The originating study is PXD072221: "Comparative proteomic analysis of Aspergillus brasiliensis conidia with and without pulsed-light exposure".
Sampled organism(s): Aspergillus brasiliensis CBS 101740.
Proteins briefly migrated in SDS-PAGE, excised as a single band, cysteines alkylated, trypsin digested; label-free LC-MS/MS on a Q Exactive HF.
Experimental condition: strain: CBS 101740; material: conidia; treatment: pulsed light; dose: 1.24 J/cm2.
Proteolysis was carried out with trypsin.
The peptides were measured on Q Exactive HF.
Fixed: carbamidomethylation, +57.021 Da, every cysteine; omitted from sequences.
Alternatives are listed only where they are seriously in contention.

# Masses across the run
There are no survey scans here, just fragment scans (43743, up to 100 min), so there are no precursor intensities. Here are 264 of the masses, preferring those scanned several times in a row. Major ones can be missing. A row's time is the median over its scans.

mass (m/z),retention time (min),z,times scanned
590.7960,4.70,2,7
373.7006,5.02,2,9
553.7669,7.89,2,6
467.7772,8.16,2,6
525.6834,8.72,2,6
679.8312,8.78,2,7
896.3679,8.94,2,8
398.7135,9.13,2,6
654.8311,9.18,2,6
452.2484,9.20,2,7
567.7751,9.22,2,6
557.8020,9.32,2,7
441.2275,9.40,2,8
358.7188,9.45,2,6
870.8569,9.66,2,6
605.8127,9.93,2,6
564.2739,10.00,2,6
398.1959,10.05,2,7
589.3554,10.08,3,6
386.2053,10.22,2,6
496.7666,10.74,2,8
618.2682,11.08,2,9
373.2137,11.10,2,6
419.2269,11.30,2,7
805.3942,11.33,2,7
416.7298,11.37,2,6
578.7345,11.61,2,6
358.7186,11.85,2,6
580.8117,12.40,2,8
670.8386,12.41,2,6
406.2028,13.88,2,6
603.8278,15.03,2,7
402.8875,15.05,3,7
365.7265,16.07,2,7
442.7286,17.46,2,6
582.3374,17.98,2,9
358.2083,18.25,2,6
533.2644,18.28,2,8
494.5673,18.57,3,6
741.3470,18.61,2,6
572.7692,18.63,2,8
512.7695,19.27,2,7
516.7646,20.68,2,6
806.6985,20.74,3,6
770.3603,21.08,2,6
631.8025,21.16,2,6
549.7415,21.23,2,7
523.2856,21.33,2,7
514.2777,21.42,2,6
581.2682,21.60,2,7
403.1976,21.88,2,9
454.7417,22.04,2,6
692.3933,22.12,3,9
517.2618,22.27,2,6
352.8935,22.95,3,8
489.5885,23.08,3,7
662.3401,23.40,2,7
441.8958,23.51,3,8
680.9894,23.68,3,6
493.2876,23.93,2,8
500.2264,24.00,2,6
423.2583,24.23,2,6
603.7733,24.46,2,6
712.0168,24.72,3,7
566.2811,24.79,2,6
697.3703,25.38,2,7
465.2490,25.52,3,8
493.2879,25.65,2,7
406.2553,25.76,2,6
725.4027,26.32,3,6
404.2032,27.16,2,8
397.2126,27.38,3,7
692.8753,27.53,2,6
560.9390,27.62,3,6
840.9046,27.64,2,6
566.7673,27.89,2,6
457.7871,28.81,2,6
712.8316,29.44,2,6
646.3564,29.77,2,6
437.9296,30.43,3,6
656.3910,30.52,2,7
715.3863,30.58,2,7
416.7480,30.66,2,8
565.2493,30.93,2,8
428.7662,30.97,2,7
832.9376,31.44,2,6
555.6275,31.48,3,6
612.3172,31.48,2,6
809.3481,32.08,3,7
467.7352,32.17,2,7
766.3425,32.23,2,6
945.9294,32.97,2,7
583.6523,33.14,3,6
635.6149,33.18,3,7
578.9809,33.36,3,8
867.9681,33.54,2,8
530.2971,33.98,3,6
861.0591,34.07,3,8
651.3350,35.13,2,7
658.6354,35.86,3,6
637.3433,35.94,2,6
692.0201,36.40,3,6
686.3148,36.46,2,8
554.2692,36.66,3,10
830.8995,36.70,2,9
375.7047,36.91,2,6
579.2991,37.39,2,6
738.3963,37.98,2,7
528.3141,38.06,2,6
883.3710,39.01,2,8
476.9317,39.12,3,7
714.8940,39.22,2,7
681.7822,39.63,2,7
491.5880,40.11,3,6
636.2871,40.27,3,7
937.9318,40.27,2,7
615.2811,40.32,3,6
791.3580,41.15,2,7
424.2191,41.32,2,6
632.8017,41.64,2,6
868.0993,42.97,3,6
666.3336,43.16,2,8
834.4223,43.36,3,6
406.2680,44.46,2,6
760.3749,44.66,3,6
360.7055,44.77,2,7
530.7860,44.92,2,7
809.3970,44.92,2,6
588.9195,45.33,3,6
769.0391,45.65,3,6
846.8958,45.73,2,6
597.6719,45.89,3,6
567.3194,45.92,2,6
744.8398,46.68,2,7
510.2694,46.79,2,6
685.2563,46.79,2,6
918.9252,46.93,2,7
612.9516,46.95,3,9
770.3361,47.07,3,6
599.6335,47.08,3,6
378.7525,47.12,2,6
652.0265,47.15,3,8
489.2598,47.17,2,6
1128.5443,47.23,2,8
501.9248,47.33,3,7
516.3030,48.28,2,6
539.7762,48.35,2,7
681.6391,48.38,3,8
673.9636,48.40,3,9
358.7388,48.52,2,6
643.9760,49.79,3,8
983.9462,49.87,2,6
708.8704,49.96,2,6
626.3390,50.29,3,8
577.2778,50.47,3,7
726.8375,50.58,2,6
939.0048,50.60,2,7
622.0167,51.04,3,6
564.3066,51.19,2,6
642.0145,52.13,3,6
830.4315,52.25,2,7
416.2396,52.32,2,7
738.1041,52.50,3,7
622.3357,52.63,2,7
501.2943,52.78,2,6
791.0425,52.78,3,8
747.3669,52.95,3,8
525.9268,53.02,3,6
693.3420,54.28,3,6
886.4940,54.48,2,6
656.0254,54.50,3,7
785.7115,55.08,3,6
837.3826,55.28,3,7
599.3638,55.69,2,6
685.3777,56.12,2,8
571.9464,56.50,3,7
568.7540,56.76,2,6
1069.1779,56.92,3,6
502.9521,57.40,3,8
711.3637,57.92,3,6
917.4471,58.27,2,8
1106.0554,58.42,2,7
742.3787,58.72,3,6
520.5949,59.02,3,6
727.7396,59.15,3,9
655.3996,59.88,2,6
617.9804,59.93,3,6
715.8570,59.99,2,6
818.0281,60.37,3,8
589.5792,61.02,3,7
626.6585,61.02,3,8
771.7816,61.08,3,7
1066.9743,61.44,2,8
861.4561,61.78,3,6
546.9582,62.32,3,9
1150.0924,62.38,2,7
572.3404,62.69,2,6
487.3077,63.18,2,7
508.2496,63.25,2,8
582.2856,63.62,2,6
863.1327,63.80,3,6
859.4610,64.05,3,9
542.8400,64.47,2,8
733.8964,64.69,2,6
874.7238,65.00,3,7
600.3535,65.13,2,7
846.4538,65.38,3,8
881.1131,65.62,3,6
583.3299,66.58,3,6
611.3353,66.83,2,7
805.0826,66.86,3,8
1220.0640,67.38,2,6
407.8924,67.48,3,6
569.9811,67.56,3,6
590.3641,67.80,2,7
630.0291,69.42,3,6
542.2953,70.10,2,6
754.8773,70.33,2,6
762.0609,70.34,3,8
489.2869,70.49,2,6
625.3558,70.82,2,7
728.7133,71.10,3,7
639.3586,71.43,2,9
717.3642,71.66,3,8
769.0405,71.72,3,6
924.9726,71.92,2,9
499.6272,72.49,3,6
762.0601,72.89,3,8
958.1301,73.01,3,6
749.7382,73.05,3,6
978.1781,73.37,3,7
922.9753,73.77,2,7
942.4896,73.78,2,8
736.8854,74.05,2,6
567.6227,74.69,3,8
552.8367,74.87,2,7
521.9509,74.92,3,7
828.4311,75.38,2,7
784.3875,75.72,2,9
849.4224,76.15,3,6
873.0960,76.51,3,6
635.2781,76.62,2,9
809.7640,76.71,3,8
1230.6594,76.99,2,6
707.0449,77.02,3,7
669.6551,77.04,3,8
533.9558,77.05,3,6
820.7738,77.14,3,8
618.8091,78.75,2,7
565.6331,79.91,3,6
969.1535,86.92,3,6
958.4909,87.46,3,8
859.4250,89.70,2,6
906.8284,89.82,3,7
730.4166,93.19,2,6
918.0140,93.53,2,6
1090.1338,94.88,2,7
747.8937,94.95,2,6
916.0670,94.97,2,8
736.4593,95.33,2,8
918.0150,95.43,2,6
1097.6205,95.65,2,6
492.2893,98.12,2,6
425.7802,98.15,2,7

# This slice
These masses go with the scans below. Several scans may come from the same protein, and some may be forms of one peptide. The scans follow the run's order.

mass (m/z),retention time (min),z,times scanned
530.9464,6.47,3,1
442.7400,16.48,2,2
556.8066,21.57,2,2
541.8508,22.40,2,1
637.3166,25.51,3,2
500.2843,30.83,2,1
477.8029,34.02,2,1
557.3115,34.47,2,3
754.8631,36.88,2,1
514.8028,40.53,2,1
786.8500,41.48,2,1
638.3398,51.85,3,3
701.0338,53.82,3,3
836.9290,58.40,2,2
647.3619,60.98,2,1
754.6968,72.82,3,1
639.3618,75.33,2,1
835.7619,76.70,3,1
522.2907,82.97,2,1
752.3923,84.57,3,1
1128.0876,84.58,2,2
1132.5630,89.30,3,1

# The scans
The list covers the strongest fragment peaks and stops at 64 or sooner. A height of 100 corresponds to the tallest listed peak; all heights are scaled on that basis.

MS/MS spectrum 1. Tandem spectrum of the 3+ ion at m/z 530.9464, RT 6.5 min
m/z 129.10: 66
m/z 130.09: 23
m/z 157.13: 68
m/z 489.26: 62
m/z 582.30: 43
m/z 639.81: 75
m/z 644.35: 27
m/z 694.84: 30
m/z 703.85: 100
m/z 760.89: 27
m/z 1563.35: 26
Rank 1: ALKDADRRPYEEK (90%)
From: Non-histone chromosomal protein 6 (ASPBRDRAFT_38469, A0A1L9UWR8)
Fragment assignments: 489.26 y(7)^2, 582.30 y(9)^2, 639.81 y(10)^2, 703.85 y(11)^2, 129.10 y(1)-H2O, 130.09 y(1)-NH3, 694.84 y(11)-H2O^2, 157.13 a(2)

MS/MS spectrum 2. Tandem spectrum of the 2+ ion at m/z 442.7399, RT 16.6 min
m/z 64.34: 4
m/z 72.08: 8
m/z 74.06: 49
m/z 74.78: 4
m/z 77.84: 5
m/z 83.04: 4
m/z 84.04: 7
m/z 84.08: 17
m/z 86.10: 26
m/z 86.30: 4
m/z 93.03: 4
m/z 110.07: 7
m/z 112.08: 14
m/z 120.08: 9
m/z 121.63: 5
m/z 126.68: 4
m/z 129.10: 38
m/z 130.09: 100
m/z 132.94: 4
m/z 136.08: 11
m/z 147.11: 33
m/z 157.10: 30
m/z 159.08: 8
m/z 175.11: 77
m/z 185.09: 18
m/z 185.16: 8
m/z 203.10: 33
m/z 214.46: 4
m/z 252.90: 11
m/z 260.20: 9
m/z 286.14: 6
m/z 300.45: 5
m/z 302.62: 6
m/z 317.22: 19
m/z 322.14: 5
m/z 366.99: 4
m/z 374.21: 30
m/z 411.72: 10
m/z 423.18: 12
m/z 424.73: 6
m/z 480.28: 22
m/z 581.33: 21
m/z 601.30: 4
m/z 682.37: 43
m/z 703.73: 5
Rank 1: TTTTYGLK (99%)
From: Peptidase M24 domain-containing protein (ASPBRDRAFT_210969, A0A1L9U6A5)
Fragment assignments: 147.11 y(1), 260.20 y(2), 317.22 y(3), 480.28 y(4), 581.33 y(5), 682.37 y(6), 203.10 b(2), 129.10 y(1)-H2O, 130.09 y(1)-NH3, 185.09 b(2)-H2O, 286.14 b(3)-H2O, 74.06 a(1), 175.11 a(2), 322.14 int(TYG), 84.08 immonium K-NH3, 86.10 immonium L/I, 136.08 immonium Y

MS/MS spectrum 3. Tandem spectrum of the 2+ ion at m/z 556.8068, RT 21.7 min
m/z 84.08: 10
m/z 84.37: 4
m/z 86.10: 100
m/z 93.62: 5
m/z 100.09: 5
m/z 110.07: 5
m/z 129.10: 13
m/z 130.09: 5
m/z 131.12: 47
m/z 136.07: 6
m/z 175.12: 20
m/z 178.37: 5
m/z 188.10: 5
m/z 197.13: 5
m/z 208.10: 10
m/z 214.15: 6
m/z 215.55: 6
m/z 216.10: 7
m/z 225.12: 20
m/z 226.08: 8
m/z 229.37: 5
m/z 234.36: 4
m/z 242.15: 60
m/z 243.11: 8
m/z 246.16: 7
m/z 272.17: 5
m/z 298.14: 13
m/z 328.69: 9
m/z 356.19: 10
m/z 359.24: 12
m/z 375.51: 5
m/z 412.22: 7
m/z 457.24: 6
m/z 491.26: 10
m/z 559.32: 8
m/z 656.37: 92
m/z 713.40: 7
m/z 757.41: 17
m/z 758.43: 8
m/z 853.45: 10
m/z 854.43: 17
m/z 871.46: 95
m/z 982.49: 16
Rank 1: LQNTPAEIAR (99%)
From: Eukaryotic translation initiation factor 3 subunit A (TIF32, A0A1L9UTE8)
Fragment assignments: 175.12 y(1), 246.16 y(2), 359.24 y(3), 559.32 y(5), 656.37 y(6), 328.69 y(6)^2, 757.41 y(7), 871.46 y(8), 242.15 b(2), 356.19 b(3), 457.24 b(4), 853.45 y(8)-H2O, 854.43 y(8)-NH3, 982.49 y(9)-NH3, 491.26 y(9)-H2O^2, 225.12 b(2)-NH3, 214.15 a(2), 188.10 int(NT-CO), 216.10 int(NT), 243.11 int(QN), 298.14 int(PAE), 86.10 immonium L/I

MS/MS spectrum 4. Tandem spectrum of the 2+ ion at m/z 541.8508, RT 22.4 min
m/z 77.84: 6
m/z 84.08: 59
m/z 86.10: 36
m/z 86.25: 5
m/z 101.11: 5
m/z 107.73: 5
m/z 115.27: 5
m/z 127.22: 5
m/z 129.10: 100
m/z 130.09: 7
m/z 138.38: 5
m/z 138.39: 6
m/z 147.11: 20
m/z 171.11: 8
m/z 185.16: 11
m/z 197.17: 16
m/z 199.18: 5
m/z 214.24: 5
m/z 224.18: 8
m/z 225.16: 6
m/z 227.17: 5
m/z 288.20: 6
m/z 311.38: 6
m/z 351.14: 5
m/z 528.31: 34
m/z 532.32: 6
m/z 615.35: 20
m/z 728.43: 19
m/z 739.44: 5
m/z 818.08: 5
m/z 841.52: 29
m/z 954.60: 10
Rank 1: KIILSPGAGVK (99%)
From: Peptidase M24 domain-containing protein (ASPBRDRAFT_210969, A0A1L9U6A5)
Fragment assignments: 147.11 y(1), 528.31 y(6), 615.35 y(7), 728.43 y(8), 841.52 y(9), 954.60 y(10), 129.10 y(1)-H2O, 130.09 y(1)-NH3, 224.18 b(2)-H2O, 225.16 b(2)-NH3, 101.11 a(1), 199.18 int(II-CO), 227.17 int(II), 84.08 immonium K-NH3, 86.10 immonium L/I

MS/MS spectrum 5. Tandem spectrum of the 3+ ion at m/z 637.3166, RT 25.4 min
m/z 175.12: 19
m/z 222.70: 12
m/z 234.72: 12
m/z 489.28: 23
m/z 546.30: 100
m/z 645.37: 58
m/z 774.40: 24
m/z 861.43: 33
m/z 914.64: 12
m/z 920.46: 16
Rank 1: ALHPGSAAGSAESEVGSVQR (90%)
From: Eukaryotic translation initiation factor 3 subunit A (TIF32, A0A1L9UTE8)
Fragment assignments: 175.12 y(1), 489.28 y(4), 546.30 y(5), 645.37 y(6), 774.40 y(7), 861.43 y(8), 920.46 b(11)

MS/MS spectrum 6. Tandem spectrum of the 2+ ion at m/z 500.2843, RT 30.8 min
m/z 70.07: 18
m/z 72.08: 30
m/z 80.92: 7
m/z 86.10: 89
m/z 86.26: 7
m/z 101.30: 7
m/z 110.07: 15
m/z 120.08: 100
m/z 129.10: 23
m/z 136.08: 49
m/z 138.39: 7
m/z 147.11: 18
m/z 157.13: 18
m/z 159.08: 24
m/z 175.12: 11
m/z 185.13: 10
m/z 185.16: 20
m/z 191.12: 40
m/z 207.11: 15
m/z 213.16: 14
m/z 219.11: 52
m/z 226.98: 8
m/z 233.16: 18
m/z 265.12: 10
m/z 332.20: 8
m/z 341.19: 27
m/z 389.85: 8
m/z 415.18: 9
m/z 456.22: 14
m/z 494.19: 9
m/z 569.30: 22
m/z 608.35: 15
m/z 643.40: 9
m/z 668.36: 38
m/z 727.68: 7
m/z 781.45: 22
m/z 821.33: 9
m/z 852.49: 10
Rank 1: FAIVIDHGK (99%)
From: Thioredoxin peroxidase (ASPBRDRAFT_590302, A0A1L9UKP1)
Fragment assignments: 147.11 y(1), 341.19 y(3), 456.22 y(4), 569.30 y(5), 668.36 y(6), 781.45 y(7), 852.49 y(8), 219.11 b(2), 332.20 b(3), 129.10 y(1)-H2O, 191.12 a(2), 157.13 int(AI-CO), 185.13 int(AI), 185.16 int(IV-CO), 213.16 int(IV), 72.08 immonium V, 86.10 immonium L/I, 110.07 immonium H, 120.08 immonium F

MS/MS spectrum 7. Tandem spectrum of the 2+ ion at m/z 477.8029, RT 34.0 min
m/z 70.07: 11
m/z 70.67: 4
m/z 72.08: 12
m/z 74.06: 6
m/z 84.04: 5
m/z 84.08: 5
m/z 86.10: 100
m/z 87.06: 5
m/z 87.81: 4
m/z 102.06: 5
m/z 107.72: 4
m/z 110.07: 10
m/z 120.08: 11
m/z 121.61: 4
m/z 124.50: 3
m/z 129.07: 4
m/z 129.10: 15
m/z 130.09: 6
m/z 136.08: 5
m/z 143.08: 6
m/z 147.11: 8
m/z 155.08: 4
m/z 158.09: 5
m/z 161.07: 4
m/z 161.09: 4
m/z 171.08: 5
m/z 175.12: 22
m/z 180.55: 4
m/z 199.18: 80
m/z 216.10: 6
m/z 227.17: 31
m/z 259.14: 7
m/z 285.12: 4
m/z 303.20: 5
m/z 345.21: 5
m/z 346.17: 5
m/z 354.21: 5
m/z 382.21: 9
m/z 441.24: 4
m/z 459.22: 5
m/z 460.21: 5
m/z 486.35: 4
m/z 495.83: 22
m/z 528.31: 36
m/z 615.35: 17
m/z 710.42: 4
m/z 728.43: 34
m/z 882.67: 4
Relative to scan 4, the neutral mass is about 128.10 Da lighter. The peaks in common include scan 4's y(1), y(6), y(7) and y(8).
Rank 1: IILSPGAGVK (99%)
From: Peptidase M24 domain-containing protein (ASPBRDRAFT_210969, A0A1L9U6A5)
Fragment assignments: 147.11 y(1), 303.20 y(3), 528.31 y(6), 615.35 y(7), 728.43 y(8), 227.17 b(2), 129.10 y(1)-H2O, 130.09 y(1)-NH3, 710.42 y(8)-H2O, 199.18 a(2), 129.07 int(GA), 155.08 int(PG), 382.21 int(PGAGV), 70.07 immonium P, 72.08 immonium V, 84.08 immonium K-NH3, 86.10 immonium L/I

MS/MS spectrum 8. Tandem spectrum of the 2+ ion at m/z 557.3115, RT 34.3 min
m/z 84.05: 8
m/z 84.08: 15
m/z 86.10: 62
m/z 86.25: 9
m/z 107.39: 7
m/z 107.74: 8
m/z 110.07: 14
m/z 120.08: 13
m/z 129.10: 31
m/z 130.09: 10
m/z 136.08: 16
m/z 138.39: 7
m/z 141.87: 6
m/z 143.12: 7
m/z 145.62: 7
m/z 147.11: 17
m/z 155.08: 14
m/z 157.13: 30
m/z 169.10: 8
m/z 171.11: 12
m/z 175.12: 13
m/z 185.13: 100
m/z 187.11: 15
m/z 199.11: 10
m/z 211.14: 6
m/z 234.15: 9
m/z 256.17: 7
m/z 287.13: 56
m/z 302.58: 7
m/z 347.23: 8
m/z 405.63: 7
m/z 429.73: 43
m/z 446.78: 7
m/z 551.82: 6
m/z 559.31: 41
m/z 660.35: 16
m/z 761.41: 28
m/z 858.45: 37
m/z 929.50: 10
Rank 1: LAAPTTPDLSK (99%)
From: Peptidase M24 domain-containing protein (ASPBRDRAFT_210969, A0A1L9U6A5)
Fragment assignments: 147.11 y(1), 234.15 y(2), 347.23 y(3), 559.31 y(5), 660.35 y(6), 761.41 y(7), 858.45 y(8), 429.73 y(8)^2, 929.50 y(9), 185.13 b(2), 256.17 b(3), 129.10 y(1)-H2O, 130.09 y(1)-NH3, 157.13 a(2), 169.10 int(AP), 171.11 int(PT-CO), 199.11 int(PT), 84.08 immonium K-NH3, 86.10 immonium L/I

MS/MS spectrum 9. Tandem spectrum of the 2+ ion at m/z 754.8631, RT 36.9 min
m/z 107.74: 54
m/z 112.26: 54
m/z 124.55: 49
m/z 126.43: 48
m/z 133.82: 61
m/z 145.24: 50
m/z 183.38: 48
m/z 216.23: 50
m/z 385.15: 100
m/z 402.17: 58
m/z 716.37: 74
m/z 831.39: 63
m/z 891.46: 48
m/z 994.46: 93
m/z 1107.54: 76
Rank 1: QCLLYDSTAPNAR (90%)
From: DUF1264 domain-containing protein (ASPBRDRAFT_190645, A0A1L9V0H0)
Fragment assignments: 716.37 y(7), 831.39 y(8), 994.46 y(9), 1107.54 y(10), 402.17 b(3), 385.15 b(3)-NH3

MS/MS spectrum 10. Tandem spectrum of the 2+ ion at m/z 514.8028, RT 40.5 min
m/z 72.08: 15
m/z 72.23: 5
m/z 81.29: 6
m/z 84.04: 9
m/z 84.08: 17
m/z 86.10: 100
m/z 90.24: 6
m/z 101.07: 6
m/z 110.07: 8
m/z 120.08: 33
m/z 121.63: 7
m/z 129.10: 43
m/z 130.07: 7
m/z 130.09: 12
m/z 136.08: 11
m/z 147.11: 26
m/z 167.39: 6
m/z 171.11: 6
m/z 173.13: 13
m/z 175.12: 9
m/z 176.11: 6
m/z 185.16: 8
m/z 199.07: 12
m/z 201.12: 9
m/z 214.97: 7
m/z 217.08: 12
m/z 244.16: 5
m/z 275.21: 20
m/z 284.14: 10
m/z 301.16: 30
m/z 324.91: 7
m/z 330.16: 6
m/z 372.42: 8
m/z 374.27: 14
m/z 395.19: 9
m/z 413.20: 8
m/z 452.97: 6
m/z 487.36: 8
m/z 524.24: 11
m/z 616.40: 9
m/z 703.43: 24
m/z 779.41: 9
Rank 1: [Gln->pyro-Glu]-QTLSEIVKK (99%)
From: Peptidase M24 domain-containing protein (ASPBRDRAFT_210969, A0A1L9U6A5)
Fragment assignments: 147.11 y(1), 275.21 y(2), 374.27 y(3), 487.36 y(4), 616.40 y(5), 703.43 y(6), 413.20 b(4), 129.10 y(1)-H2O, 130.09 y(1)-NH3, 395.19 b(4)-H2O, 524.24 b(5)-H2O, 84.04 a(1), 173.13 int(LS-CO), 199.07 int(SE-H2O), 201.12 int(LS), 217.08 int(SE), 330.16 int(LSE), 72.08 immonium V, 84.08 immonium K-NH3, 86.10 immonium L/I, 101.07 immonium Q

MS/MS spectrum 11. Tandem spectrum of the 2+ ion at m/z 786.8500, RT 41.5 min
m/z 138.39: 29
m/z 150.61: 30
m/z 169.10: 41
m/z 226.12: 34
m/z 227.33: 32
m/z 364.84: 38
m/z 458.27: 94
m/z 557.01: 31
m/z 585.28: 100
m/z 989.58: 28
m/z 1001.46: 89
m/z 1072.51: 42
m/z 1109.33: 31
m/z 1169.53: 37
Rank 1: [Gln->pyro-Glu]-QYEPAGDADNAPVSR (90%)
From: Peptidase M24 domain-containing protein (ASPBRDRAFT_210969, A0A1L9U6A5)
Fragment assignments: 458.27 y(4), 1001.46 y(10), 1072.51 y(11), 585.28 y(12)^2, 169.10 int(PA), 226.12 int(PAG)

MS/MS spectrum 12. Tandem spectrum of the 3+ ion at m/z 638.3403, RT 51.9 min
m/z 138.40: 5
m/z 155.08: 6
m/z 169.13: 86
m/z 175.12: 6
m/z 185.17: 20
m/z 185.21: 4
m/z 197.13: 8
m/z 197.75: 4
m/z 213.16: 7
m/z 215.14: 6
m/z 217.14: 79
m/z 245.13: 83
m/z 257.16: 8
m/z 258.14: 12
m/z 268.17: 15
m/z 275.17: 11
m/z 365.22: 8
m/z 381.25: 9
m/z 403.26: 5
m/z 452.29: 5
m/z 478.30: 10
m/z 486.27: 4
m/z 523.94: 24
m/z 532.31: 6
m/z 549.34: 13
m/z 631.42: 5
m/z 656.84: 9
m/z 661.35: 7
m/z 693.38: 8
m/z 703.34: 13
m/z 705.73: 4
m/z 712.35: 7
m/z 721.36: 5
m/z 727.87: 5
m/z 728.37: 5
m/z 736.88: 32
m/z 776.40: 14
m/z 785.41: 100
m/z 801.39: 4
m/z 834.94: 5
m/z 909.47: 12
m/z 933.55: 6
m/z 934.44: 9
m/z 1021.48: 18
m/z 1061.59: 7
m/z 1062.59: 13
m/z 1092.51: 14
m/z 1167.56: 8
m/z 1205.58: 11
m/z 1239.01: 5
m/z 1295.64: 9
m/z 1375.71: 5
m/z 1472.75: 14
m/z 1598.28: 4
Rank 1: LMVPPGLLASGTDEEKQK (99%)
From: Peptidase M24 domain-containing protein (ASPBRDRAFT_210969, A0A1L9U6A5)
Fragment assignments: 275.17 y(2), 403.26 y(3), 532.31 y(4), 661.35 y(5), 934.44 y(8), 1021.48 y(9), 1092.51 y(10), 1205.58 y(11), 1375.71 y(13), 1472.75 y(14), 736.88 y(14)^2, 785.41 y(15)^2, 523.94 y(15)^3, 834.94 y(16)^2, 245.13 b(2), 257.16 y(2)-H2O, 258.14 y(2)-NH3, 727.87 y(14)-H2O^2, 728.37 y(14)-NH3^2, 776.40 y(15)-H2O^2, 217.14 a(2), 155.08 int(PG), 169.13 int(VP-CO), 197.13 int(VP), 268.17 int(PGL), 365.22 int(PPGL), 381.25 int(PGLL), 452.29 int(PGLLA), 478.30 int(PPGLL), 549.34 int(PPGLLA)

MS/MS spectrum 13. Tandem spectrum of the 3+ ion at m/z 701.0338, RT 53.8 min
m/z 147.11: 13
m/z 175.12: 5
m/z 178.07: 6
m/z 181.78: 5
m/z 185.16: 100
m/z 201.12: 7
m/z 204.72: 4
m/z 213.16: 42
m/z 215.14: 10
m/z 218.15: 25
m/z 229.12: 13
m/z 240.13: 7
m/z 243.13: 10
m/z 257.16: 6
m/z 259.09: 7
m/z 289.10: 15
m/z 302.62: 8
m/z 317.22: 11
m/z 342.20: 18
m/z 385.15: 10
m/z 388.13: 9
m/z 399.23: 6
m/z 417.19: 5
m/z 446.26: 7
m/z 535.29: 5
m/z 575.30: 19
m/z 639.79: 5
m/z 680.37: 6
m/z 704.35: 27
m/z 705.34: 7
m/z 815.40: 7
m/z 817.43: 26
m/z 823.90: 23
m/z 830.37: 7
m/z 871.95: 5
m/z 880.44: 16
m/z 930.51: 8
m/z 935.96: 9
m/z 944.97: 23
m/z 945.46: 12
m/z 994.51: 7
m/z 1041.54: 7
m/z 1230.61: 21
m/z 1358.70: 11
Rank 1: IVELCQKGDQLLEEEVAK (99%)
From: Peptidase M24 domain-containing protein (ASPBRDRAFT_210969, A0A1L9U6A5)
Fragment assignments: 147.11 y(1), 218.15 y(2), 317.22 y(3), 446.26 y(4), 575.30 y(5), 704.35 y(6), 817.43 y(7), 930.51 y(8), 1230.61 y(11), 1358.70 y(12), 823.90 y(14)^2, 880.44 y(15)^2, 944.97 y(16)^2, 994.51 y(17)^2, 213.16 b(2), 342.20 b(3), 201.12 y(2)-NH3, 1041.54 y(9)-NH3, 815.40 y(14)-NH3^2, 935.96 y(16)-H2O^2, 185.16 a(2), 215.14 int(EL-CO), 229.12 int(VE), 243.13 int(EL), 257.16 int(QK), 259.09 int(EE), 289.10 int(CQ), 388.13 int(EEE), 417.19 int(CQK)

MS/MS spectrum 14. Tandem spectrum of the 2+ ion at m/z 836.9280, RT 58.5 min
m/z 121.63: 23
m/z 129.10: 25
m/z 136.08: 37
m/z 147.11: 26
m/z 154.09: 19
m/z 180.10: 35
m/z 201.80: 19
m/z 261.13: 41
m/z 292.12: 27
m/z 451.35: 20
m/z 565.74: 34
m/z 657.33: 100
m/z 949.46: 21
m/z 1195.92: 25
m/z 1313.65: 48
Rank 1: LM[Oxidation]VPPGLLASGTDEEK (85%)
From: Peptidase M24 domain-containing protein (ASPBRDRAFT_210969, A0A1L9U6A5)
Fragment assignments: 147.11 y(1), 1313.65 y(13), 657.33 y(13)^2, 261.13 b(2), 129.10 y(1)-H2O

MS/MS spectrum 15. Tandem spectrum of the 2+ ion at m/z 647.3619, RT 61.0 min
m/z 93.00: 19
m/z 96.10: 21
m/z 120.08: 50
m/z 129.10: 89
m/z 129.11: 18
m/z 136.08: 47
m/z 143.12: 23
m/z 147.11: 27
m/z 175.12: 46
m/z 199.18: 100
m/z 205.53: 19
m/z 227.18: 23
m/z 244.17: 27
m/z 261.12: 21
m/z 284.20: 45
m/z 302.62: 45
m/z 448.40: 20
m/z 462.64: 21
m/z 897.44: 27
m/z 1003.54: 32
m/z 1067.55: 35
Rank 1: LLGIEYM[Oxidation]ITPK (99%)
From: DUF1264 domain-containing protein (ASPBRDRAFT_190645, A0A1L9V0H0)
Fragment assignments: 147.11 y(1), 244.17 y(2), 897.44 y(7), 1067.55 y(9), 227.18 b(2), 284.20 b(3), 129.10 y(1)-H2O, 1003.54 y(9)-CH4SO, 199.18 a(2), 136.08 immonium Y

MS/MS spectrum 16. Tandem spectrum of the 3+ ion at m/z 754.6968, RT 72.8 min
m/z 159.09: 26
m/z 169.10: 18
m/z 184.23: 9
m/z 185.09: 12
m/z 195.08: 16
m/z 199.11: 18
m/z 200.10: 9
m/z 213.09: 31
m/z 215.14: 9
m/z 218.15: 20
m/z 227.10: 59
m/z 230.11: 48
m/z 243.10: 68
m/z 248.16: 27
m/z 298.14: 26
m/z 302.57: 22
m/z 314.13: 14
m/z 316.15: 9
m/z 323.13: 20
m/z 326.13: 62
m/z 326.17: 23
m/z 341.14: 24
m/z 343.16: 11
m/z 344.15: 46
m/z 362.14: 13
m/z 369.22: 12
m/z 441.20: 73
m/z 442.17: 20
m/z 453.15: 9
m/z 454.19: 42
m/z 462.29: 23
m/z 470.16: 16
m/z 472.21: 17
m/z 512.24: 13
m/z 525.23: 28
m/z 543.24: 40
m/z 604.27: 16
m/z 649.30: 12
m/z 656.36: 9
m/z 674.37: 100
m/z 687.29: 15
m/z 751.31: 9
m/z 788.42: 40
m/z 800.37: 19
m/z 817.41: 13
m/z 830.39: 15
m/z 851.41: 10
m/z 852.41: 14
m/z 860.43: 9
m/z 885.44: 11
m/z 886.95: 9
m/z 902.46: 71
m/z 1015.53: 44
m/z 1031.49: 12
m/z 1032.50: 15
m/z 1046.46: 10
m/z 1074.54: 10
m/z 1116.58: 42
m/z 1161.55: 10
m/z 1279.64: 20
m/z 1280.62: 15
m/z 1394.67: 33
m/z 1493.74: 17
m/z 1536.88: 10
Rank 1: [Acetyl]-AETQAPEVDYTLNNPDTLTK (99%)
From: Peptidase M24 domain-containing protein (ASPBRDRAFT_210969, A0A1L9U6A5)
Fragment assignments: 248.16 y(2), 462.29 y(4), 674.37 y(6), 788.42 y(7), 902.46 y(8), 1015.53 y(9), 1116.58 y(10), 1279.64 y(11), 1394.67 y(12), 1493.74 y(13), 860.43 y(15)^2, 243.10 b(2), 344.15 b(3), 472.21 b(4), 543.24 b(5), 656.36 y(6)-H2O, 885.44 y(8)-NH3, 851.41 y(15)-H2O^2, 886.95 y(16)-H2O^2, 326.13 b(3)-H2O, 454.19 b(4)-H2O, 525.23 b(5)-H2O, 751.31 b(7)-H2O, 316.15 a(3), 169.10 int(AP), 185.09 int(PD-CO), 199.11 int(PE-CO), 200.10 int(QA), 213.09 int(PD), 215.14 int(TL), 227.10 int(PE), 230.11 int(TQ), 298.14 int(APE), 314.13 int(PDT), 326.17 int(PEV), 441.20 int(PEVD)

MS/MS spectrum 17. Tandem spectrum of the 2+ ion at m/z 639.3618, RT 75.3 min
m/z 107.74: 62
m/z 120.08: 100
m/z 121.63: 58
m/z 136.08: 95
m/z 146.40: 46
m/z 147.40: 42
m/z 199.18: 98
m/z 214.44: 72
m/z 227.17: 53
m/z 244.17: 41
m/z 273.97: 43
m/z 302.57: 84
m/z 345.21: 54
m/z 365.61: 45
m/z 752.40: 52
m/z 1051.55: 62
Against scan 15, this peptide measures about 16.00 Da lighter. The peaks in common include scan 15's b(2) and y(2). Shifted by that mass: that scan's y(9) to 1051.55.
Rank 1: LLGIEYMITPK (90%)
From: DUF1264 domain-containing protein (ASPBRDRAFT_190645, A0A1L9V0H0)
Fragment assignments: 244.17 y(2), 345.21 y(3), 752.40 y(6), 1051.55 y(9), 227.17 b(2), 199.18 a(2), 136.08 immonium Y

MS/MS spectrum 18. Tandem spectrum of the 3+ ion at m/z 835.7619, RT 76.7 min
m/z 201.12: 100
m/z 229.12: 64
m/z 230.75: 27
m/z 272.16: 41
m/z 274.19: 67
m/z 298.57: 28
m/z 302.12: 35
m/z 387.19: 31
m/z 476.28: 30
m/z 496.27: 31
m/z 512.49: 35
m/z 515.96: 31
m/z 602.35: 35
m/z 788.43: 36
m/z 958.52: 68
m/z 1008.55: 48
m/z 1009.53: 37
Rank 1: unknown

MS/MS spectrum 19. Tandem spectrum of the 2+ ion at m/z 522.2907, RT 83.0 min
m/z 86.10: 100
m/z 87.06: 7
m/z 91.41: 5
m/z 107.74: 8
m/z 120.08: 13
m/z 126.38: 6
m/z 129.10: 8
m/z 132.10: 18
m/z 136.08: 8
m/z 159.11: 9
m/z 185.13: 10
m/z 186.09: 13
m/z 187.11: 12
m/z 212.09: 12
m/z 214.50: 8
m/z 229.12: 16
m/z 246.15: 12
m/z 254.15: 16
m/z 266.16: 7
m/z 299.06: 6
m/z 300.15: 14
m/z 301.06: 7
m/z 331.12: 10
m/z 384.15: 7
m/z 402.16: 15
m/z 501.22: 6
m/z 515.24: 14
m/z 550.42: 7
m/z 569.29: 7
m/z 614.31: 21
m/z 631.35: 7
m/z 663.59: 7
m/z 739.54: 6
Rank 1: VSGADAILANL (99%)
From: Thioredoxin peroxidase (ASPBRDRAFT_590302, A0A1L9UKP1)
Fragment assignments: 132.10 y(1), 246.15 y(2), 187.11 b(2), 501.22 b(6), 614.31 b(7), 229.12 y(2)-NH3, 300.15 y(3)-NH3, 159.11 a(2), 185.13 int(AI), 186.09 int(AN), 331.12 int(SGAD), 86.10 immonium L/I, 87.06 immonium N

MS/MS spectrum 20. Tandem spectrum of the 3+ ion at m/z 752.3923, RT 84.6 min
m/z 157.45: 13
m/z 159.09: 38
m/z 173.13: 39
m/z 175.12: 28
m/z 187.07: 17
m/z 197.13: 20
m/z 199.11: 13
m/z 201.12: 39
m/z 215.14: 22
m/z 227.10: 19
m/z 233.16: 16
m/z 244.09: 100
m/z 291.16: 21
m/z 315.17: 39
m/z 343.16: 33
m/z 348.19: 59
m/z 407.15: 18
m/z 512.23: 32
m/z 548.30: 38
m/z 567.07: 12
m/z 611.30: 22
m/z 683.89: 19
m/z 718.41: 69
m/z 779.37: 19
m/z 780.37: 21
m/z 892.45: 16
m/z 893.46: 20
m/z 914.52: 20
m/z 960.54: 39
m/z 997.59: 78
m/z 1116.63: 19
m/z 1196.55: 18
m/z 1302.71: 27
Rank 1: GEGVPEVGEVWGVELGLSLGSGK (99%)
From: Peptidase M24 domain-containing protein (ASPBRDRAFT_210969, A0A1L9U6A5)
Fragment assignments: 291.16 y(3), 348.19 y(4), 548.30 y(6), 718.41 y(8), 960.54 y(10), 1116.63 y(12), 1302.71 y(13), 187.07 b(2), 244.09 b(3), 343.16 b(4), 1196.55 b(12), 315.17 a(4), 173.13 int(LS-CO), 197.13 int(VP), 199.11 int(PE-CO), 201.12 int(LS), 227.10 int(PE), 512.23 int(PEVGE), 159.09 immonium W

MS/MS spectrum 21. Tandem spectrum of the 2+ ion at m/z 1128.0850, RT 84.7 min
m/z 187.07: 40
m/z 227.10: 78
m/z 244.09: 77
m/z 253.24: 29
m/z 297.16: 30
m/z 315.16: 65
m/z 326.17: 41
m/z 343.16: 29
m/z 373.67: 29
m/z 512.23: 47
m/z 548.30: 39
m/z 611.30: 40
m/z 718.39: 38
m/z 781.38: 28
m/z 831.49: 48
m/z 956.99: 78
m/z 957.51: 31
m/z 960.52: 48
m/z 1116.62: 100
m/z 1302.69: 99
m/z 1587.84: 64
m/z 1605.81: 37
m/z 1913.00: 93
The same neutral mass as scan 20, at another charge and at about the same time. The peaks in common include scan 20's b(2), b(3), b(4), y(6), y(10), y(12) and y(13).
Rank 1: GEGVPEVGEVWGVELGLSLGSGK (90%)
From: Peptidase M24 domain-containing protein (ASPBRDRAFT_210969, A0A1L9U6A5)
Fragment assignments: 548.30 y(6), 718.39 y(8), 831.49 y(9), 960.52 y(10), 1116.62 y(12), 1302.69 y(13), 1587.84 y(16), 1913.00 y(19), 956.99 y(19)^2, 187.07 b(2), 244.09 b(3), 343.16 b(4), 315.16 a(4), 227.10 int(PE), 326.17 int(VPE), 512.23 int(PEVGE), 611.30 int(PEVGEV)

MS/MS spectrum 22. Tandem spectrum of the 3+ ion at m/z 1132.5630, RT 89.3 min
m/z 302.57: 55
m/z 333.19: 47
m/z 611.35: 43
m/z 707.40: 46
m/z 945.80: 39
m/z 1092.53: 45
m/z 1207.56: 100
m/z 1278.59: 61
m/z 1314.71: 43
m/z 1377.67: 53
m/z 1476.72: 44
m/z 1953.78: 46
Rank 1: IQLGAQIDGFGTIVCDMVVVADSNSSADVVTGR via the M+1 peak (90%)
From: Peptidase M24 domain-containing protein (ASPBRDRAFT_210969, A0A1L9U6A5)
Fragment assignments: 333.19 y(3), 1092.53 y(11), 1207.56 y(12), 1278.59 y(13), 1377.67 y(14), 1476.72 y(15), 611.35 b(6), 1314.71 b(13), 707.40 b(7)-NH3

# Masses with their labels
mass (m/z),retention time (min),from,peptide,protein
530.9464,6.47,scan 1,ALKDADRRPYEEK,Non-histone chromosomal protein 6 (A0A1L9UWR8)
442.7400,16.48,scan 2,TTTTYGLK,Peptidase M24 domain-containing protein (A0A1L9U6A5)
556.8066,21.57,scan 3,LQNTPAEIAR,TIF32
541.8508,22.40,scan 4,KIILSPGAGVK,Peptidase M24 domain-containing protein (A0A1L9U6A5)
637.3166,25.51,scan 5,ALHPGSAAGSAESEVGSVQR,TIF32
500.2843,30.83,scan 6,FAIVIDHGK,Thioredoxin peroxidase (A0A1L9UKP1)
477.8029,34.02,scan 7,IILSPGAGVK,Peptidase M24 domain-containing protein (A0A1L9U6A5)
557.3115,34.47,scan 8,LAAPTTPDLSK,Peptidase M24 domain-containing protein (A0A1L9U6A5)
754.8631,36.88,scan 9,QCLLYDSTAPNAR,DUF1264 domain-containing protein (A0A1L9V0H0)
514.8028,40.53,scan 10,[Gln->pyro-Glu]-QTLSEIVKK,Peptidase M24 domain-containing protein (A0A1L9U6A5)
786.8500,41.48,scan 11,[Gln->pyro-Glu]-QYEPAGDADNAPVSR,Peptidase M24 domain-containing protein (A0A1L9U6A5)
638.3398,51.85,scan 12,LMVPPGLLASGTDEEKQK,Peptidase M24 domain-containing protein (A0A1L9U6A5)
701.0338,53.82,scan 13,IVELCQKGDQLLEEEVAK,Peptidase M24 domain-containing protein (A0A1L9U6A5)
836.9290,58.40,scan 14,LM[Oxidation]VPPGLLASGTDEEK,Peptidase M24 domain-containing protein (A0A1L9U6A5)
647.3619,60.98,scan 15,LLGIEYM[Oxidation]ITPK,DUF1264 domain-containing protein (A0A1L9V0H0)
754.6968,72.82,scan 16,[Acetyl]-AETQAPEVDYTLNNPDTLTK,Peptidase M24 domain-containing protein (A0A1L9U6A5)
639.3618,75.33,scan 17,LLGIEYMITPK,DUF1264 domain-containing protein (A0A1L9V0H0)
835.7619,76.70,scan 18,unknown,-
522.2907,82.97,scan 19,VSGADAILANL,Thioredoxin peroxidase (A0A1L9UKP1)
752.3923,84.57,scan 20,GEGVPEVGEVWGVELGLSLGSGK,Peptidase M24 domain-containing protein (A0A1L9U6A5)
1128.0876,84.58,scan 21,GEGVPEVGEVWGVELGLSLGSGK,Peptidase M24 domain-containing protein (A0A1L9U6A5)
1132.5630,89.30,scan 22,IQLGAQIDGFGTIVCDMVVVADSNSSADVVTGR via the M+1 peak,Peptidase M24 domain-containing protein (A0A1L9U6A5)

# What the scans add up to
- Scans 2, 4, 7, 8, 10, 11, 12, 13, 14, 16, 20, 21 and 22: 12 peptides of Peptidase M24 domain-containing protein (ASPBRDRAFT_210969, A0A1L9U6A5). These scans cover residues 2-21, 46-63, 111-143, 161-178, 224-257, 271-278, 284-292, 324-338 and 353-363 of its 406 residues.
- Scans 3 and 5: 2 peptides of Eukaryotic translation initiation factor 3 subunit A (TIF32, A0A1L9UTE8). These scans cover residues 528-557 of its 1079 residues.
- Scans 6 and 19: 2 peptides of Thioredoxin peroxidase (ASPBRDRAFT_590302, A0A1L9UKP1). These scans cover residues 133-141 and 156-166 of its 166 residues.
- Scans 9, 15 and 17: 2 peptides of DUF1264 domain-containing protein (ASPBRDRAFT_190645, A0A1L9V0H0). These scans cover residues 70-93 of its 229 residues.